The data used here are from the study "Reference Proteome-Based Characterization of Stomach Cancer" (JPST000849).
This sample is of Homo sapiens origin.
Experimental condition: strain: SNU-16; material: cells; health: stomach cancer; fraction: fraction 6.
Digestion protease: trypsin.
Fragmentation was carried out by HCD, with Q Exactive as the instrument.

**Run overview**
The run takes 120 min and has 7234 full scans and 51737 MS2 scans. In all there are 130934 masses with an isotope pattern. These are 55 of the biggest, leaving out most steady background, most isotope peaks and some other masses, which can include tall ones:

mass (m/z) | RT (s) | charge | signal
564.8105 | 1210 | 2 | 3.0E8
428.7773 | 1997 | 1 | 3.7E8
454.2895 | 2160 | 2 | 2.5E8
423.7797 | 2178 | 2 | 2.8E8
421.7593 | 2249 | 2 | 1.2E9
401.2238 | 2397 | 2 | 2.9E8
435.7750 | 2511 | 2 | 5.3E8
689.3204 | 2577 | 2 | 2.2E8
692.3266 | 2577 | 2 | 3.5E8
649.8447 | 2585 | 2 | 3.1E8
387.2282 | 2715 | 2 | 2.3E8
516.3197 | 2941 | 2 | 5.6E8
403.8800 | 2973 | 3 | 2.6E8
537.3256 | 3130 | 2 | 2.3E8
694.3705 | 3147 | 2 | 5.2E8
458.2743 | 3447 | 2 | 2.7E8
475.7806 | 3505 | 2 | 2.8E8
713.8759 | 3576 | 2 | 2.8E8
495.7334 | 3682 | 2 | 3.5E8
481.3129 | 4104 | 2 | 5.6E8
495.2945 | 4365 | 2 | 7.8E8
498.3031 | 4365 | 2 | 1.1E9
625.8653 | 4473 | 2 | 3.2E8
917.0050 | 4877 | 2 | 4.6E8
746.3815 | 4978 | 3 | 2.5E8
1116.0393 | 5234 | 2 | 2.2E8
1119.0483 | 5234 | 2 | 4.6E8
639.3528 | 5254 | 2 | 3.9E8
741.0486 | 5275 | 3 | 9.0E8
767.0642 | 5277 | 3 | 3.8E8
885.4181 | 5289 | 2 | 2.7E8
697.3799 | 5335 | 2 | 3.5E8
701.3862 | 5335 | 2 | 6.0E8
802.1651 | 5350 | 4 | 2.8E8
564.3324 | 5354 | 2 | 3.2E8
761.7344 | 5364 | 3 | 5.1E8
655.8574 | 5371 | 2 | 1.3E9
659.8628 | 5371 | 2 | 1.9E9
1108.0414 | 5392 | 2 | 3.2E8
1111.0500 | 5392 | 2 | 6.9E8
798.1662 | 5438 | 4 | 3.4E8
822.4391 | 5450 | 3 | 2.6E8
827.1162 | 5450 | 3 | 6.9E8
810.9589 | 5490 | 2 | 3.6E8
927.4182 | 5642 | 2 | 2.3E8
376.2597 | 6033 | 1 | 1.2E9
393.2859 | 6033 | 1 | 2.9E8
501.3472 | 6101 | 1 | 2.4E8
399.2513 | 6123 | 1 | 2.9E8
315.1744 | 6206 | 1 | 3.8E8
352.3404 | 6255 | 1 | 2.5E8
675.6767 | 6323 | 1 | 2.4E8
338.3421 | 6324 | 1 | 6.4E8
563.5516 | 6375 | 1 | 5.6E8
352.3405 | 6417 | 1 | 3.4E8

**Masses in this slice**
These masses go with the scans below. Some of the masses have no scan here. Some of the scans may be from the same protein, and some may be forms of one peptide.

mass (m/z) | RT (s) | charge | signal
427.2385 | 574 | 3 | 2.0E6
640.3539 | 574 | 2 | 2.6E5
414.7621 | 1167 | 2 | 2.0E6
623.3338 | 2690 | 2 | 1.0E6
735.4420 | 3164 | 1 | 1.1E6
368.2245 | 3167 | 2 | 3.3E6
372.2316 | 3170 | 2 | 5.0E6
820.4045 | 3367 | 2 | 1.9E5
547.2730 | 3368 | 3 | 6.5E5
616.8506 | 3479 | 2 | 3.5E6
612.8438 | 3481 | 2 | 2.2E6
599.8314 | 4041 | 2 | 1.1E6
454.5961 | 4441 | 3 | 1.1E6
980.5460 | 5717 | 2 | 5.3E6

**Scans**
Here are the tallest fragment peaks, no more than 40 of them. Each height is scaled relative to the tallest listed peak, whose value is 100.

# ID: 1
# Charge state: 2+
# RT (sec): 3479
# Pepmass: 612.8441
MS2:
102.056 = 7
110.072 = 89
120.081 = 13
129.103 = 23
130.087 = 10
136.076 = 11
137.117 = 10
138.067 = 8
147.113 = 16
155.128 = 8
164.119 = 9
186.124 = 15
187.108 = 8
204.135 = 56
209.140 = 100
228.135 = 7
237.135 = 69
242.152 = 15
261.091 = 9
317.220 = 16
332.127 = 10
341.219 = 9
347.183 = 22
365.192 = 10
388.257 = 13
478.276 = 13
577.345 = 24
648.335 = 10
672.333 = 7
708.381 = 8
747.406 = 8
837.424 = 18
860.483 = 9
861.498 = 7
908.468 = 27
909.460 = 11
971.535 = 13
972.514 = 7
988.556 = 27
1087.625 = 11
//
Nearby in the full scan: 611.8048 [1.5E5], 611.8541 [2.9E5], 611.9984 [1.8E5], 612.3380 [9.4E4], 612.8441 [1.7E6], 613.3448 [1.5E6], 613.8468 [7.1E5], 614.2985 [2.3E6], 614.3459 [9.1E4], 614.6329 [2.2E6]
Candidate peptides:
#1 HVQLVMEAIGK (near certain)
Interpreted peaks: {"102.056": "immonium E", "110.072": "immonium H", "129.103": "y1-H2O", "130.087": "y1-NH3", "147.113": "y1", "186.124": "y2-H2O", "187.108": "y2-NH3", "204.135": "y2", "209.140": "a2", "228.135": "internal VQ", "237.135": "b2", "242.152": "internal QL", "261.091": "internal ME", "317.220": "y3", "332.127": "internal MEA", "341.219": "internal VQL", "347.183": "b3-H2O", "365.192": "b3", "388.257": "y4", "478.276": "b4", "577.345": "b5", "648.335": "y6", "708.381": "b6", "747.406": "y7", "837.424": "b7", "860.483": "y8", "908.468": "b8", "971.535": "y9-NH3", "988.556": "y9", "1087.625": "y10"}

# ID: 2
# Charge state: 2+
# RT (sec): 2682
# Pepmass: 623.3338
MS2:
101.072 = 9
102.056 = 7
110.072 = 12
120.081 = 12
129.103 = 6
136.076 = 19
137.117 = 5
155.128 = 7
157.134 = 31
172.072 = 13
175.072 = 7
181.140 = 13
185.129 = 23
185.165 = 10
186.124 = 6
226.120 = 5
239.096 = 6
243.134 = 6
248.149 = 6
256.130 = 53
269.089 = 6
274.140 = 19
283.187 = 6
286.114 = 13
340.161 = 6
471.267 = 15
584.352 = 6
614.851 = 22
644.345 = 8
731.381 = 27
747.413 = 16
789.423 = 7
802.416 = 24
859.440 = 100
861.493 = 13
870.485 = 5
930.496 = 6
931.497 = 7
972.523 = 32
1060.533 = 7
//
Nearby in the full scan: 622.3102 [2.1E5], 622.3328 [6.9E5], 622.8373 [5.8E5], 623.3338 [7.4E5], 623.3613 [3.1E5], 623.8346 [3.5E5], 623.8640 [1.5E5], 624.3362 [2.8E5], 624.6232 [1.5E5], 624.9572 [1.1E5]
Candidate peptides:
#1 SSVIGASSQFTR[Label:13C(6)] (near certain)
Interpreted peaks: {"101.072": "immonium Q", "120.081": "immonium F", "175.072": "b2", "181.140": "y1", "256.130": "b3-H2O", "274.140": "b3", "644.345": "y5", "731.381": "y6", "802.416": "y7", "859.440": "y8", "972.523": "y9"}

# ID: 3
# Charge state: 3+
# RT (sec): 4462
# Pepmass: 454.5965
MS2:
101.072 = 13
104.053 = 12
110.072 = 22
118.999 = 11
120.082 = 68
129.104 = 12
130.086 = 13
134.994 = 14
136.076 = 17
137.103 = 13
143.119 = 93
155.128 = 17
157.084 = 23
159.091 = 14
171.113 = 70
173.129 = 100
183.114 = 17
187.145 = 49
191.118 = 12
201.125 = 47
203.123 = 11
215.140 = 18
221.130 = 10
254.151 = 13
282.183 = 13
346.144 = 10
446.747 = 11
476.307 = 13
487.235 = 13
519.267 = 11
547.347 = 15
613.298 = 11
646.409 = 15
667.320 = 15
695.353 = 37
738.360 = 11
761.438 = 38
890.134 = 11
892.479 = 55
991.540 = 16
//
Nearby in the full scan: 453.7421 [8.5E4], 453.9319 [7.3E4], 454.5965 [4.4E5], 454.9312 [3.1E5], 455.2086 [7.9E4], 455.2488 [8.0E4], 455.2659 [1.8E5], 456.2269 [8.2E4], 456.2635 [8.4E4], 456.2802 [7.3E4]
Candidate peptides:
#1 VAVTVMDVAHLAK[Label:13C(6)15N(2)] (near certain)
Interpreted peaks: {"104.053": "immonium M", "110.072": "immonium H", "143.119": "a2", "155.128": "y1", "171.113": "b2", "346.144": "internal VMD", "446.747": "y8++", "476.307": "y4", "547.347": "y5", "646.409": "y6", "761.438": "y7", "892.479": "y8", "991.540": "y9"}

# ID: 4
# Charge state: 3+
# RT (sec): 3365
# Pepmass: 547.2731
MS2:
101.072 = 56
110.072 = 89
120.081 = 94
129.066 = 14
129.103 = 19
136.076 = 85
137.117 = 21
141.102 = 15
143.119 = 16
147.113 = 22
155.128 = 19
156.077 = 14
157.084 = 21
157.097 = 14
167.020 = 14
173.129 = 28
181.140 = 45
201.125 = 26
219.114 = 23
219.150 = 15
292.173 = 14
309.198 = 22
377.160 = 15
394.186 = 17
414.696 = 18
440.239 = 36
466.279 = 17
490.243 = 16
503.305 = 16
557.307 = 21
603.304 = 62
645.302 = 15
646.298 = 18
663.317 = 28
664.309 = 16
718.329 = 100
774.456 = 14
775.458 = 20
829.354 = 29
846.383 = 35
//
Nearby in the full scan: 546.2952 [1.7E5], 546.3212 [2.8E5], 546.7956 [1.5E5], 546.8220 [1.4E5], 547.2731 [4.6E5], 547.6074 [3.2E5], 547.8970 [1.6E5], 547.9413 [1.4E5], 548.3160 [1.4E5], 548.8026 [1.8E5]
Candidate peptides:
#1 QQHLSSLQDYMQR[Label:13C(6)] (near certain)
Interpreted peaks: {"101.072": "a1", "110.072": "immonium H", "136.076": "immonium Y", "173.129": "internal LS-CO", "181.140": "y1", "201.125": "internal LS", "292.173": "y2-NH3", "309.198": "y2", "377.160": "b3-NH3", "394.186": "b3", "414.696": "y6-H2O++", "440.239": "y3", "490.243": "b4-NH3", "603.304": "y4", "663.317": "b6-H2O", "664.309": "b6-NH3", "718.329": "y5", "846.383": "y6"}

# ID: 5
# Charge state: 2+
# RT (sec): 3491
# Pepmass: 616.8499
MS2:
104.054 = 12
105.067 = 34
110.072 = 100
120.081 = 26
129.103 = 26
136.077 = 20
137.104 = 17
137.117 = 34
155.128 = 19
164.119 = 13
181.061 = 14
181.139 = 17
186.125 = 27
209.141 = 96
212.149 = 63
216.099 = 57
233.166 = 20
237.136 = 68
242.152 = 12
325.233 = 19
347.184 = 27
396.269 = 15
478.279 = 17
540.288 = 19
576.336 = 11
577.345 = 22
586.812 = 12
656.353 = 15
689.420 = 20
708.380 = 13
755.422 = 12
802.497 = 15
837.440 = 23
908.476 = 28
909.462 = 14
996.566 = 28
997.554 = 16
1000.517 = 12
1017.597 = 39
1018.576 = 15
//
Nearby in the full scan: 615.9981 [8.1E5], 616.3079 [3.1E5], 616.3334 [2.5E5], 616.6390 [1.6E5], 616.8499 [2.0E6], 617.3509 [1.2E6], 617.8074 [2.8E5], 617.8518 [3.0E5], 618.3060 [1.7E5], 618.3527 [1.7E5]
Compared with scan 1, the neutral mass is about 8.01 Da heavier. Shared peaks include that scan's b2, b4, b5, b6, b7 and b8. Moved by the same mass: scan 1's y1 to 155.128, y2 to 212.149, y3 to 325.233, y4 to 396.269, y6 to 656.353.
Candidate peptides:
#1 HVQLVMEAIGK[Label:13C(6)15N(2)] (near certain)
Interpreted peaks: {"104.054": "immonium M", "110.072": "immonium H", "137.117": "y1-H2O", "155.128": "y1", "209.141": "a2", "212.149": "y2", "237.136": "b2", "242.152": "internal QL", "325.233": "y3", "347.184": "b3-H2O", "396.269": "y4", "478.279": "b4", "577.345": "b5", "656.353": "y6", "708.380": "b6", "755.422": "y7", "837.440": "b7", "908.476": "b8", "996.566": "y9"}

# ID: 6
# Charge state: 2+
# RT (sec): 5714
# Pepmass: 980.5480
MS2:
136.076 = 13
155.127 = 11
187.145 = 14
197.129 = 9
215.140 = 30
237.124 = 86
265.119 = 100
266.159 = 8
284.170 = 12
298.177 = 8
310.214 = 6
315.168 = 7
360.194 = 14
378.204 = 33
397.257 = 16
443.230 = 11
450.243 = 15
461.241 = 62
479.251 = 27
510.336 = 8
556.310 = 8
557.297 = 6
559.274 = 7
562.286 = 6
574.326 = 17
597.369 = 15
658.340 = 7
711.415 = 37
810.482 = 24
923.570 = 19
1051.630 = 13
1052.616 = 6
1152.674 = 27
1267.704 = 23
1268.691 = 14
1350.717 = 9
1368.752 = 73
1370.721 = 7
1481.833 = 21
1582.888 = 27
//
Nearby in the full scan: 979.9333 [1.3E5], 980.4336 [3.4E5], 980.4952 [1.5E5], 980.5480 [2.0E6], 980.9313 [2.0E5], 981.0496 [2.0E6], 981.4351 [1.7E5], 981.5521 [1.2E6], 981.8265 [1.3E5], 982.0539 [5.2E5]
Candidate peptides:
#1 TYLTITDTQLVNSLLEK[Label:13C(6)15N(2)] (near certain)
Interpreted peaks: {"136.076": "immonium Y", "155.127": "y1", "187.145": "internal LT-CO", "197.129": "internal LT-H2O", "215.140": "internal LT", "237.124": "a2", "265.119": "b2", "266.159": "y2-H2O", "284.170": "y2", "315.168": "internal NSL", "360.194": "b3-H2O", "378.204": "b3", "397.257": "y3", "461.241": "b4-H2O", "479.251": "b4", "510.336": "y4", "574.326": "b5-H2O", "597.369": "y5", "711.415": "y6", "810.482": "y7", "923.570": "y8", "1051.630": "y9", "1152.674": "y10", "1267.704": "y11", "1368.752": "y12", "1481.833": "y13", "1582.888": "y14"}

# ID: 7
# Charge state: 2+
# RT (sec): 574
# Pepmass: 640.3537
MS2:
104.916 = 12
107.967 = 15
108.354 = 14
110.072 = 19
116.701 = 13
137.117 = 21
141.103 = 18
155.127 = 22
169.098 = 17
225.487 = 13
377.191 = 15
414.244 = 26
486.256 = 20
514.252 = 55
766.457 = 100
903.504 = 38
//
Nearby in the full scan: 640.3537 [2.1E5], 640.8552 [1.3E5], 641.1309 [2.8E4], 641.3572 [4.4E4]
Candidate peptides:
#1 APAHHPAAISTAK[Label:13C(6)15N(2)] (very likely)
Interpreted peaks: {"110.072": "immonium H", "137.117": "y1-H2O", "141.103": "a2", "155.127": "y1", "169.098": "b2", "377.191": "b4", "414.244": "y4", "486.256": "a5", "514.252": "b5", "766.457": "y8", "903.504": "y9"}

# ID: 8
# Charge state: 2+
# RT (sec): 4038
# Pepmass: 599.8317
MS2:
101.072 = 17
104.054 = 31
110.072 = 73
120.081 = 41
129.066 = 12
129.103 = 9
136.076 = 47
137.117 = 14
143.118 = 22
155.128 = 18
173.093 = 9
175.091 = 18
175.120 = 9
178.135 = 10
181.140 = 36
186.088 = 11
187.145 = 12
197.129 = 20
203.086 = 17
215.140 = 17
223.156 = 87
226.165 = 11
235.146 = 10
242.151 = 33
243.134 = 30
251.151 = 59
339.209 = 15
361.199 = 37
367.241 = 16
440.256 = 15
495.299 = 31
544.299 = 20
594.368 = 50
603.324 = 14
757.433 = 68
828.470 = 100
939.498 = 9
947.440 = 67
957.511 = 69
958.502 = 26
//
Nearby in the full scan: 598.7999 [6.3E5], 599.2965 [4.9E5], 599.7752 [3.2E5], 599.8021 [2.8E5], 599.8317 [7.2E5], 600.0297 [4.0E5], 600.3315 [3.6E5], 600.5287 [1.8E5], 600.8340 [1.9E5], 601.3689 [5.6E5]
Candidate peptides:
#1 GALEAYVQSVR[Label:13C(6)] (near certain)
Interpreted peaks: {"101.072": "a2", "129.066": "b2", "136.076": "immonium Y", "181.140": "y1", "215.140": "internal LE-CO", "242.151": "b3", "243.134": "internal LE", "367.241": "y3", "495.299": "y4", "594.368": "y5", "757.433": "y6", "828.470": "y7", "939.498": "y8-H2O", "957.511": "y8"}

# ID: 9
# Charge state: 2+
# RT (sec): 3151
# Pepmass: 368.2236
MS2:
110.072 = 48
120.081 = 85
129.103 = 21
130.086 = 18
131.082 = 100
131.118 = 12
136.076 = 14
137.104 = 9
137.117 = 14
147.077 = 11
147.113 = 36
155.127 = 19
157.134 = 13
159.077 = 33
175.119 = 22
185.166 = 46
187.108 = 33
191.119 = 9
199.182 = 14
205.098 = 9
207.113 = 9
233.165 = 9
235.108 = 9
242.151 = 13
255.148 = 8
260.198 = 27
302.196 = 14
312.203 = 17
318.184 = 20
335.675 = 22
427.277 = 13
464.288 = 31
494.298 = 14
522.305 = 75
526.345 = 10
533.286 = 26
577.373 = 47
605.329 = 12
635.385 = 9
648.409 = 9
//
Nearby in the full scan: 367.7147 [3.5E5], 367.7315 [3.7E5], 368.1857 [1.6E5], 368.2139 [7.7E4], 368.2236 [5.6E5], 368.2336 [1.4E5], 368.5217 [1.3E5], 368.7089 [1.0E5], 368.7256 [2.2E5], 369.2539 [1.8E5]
Candidate peptides:
#1 SALGFIK (near certain)
Interpreted peaks: {"120.081": "immonium F", "129.103": "y1-H2O", "130.086": "y1-NH3", "131.082": "a2", "147.113": "y1", "159.077": "b2", "205.098": "internal GF", "242.151": "internal ALG", "260.198": "y2", "318.184": "internal LGF", "464.288": "y4", "577.373": "y5", "648.409": "y6"}

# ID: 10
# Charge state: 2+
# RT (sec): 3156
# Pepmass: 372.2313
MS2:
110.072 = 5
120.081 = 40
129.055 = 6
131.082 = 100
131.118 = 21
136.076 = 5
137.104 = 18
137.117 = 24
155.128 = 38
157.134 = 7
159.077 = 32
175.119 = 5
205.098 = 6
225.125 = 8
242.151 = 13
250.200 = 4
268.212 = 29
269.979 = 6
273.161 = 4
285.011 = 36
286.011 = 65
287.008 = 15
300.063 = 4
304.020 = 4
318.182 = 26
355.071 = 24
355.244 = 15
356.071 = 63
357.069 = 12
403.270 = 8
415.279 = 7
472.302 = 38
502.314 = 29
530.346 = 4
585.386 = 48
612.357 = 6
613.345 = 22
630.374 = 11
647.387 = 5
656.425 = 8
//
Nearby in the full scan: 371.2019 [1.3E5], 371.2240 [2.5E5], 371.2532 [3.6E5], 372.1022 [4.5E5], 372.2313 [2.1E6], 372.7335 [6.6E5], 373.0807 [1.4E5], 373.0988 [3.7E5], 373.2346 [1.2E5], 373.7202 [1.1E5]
Against scan 9, the neutral mass is about 8.02 Da heavier. Recurring here: that scan's b2. Shifted by that mass: scan 9's y1 to 155.128, y2 to 268.212, y4 to 472.302, y5 to 585.386, y6 to 656.425.
Candidate peptides:
#1 SALGFIK[Label:13C(6)15N(2)] (near certain)
Interpreted peaks: {"120.081": "immonium F", "131.082": "a2", "137.117": "y1-H2O", "155.128": "y1", "159.077": "b2", "205.098": "internal GF", "242.151": "internal ALG", "250.200": "y2-H2O", "268.212": "y2", "318.182": "internal LGF", "415.279": "y3", "472.302": "y4", "585.386": "y5", "656.425": "y6"}

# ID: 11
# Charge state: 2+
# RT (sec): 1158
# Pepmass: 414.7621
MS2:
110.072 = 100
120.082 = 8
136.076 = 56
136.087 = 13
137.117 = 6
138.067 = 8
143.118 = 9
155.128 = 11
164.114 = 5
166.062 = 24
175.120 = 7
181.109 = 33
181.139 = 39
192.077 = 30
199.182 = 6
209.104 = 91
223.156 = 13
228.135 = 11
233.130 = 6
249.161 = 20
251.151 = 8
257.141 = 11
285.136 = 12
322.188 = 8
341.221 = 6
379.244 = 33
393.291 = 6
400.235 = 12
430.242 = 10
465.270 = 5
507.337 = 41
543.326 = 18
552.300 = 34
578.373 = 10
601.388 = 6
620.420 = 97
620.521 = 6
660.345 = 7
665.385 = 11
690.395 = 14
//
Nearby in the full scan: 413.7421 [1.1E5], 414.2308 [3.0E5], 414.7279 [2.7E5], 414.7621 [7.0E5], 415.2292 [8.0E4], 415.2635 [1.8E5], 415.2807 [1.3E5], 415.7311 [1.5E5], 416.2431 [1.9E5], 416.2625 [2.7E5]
Candidate peptides:
#1 AHINLVR[Label:13C(6)] (near certain)
Interpreted peaks: {"110.072": "immonium H", "164.114": "y1-NH3", "181.109": "a2", "181.139": "y1", "209.104": "b2", "223.156": "internal HI-CO", "228.135": "internal IN", "251.151": "internal HI", "322.188": "b3", "341.221": "internal INL", "379.244": "y6++", "393.291": "y3", "507.337": "y4", "620.420": "y5"}

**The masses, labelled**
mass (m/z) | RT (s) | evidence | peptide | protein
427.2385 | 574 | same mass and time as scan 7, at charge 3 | APAHHPAAISTAK[Label:13C(6)15N(2)] | RRP12
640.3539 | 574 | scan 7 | APAHHPAAISTAK[Label:13C(6)15N(2)] | RRP12
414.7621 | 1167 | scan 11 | AHINLVR[Label:13C(6)] | RRP12
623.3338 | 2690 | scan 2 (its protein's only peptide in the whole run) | SSVIGASSQFTR[Label:13C(6)] | PDCL (rests on one peptide)
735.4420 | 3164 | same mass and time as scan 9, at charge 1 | SALGFIK | RRP12
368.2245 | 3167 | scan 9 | SALGFIK | RRP12
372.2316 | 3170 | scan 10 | SALGFIK[Label:13C(6)15N(2)] | RRP12
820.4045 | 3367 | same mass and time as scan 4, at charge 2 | QQHLSSLQDYMQR[Label:13C(6)] | PPL
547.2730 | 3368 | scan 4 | QQHLSSLQDYMQR[Label:13C(6)] | PPL
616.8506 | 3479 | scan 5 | HVQLVMEAIGK[Label:13C(6)15N(2)] | RRP12
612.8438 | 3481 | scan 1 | HVQLVMEAIGK | RRP12
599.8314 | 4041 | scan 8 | GALEAYVQSVR[Label:13C(6)] | COG5
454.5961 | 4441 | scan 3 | VAVTVMDVAHLAK[Label:13C(6)15N(2)] | RRP12
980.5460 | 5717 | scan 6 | TYLTITDTQLVNSLLEK[Label:13C(6)15N(2)] | RRP12

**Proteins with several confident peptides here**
- Scans 1, 3, 5, 6, 7, 9, 10 and 11: 6 peptides of RRP12-like protein (RRP12, Q5JTH9). These scans cover residues 274-286, 397-403, 719-735 and 961-991 of its 1297 residues.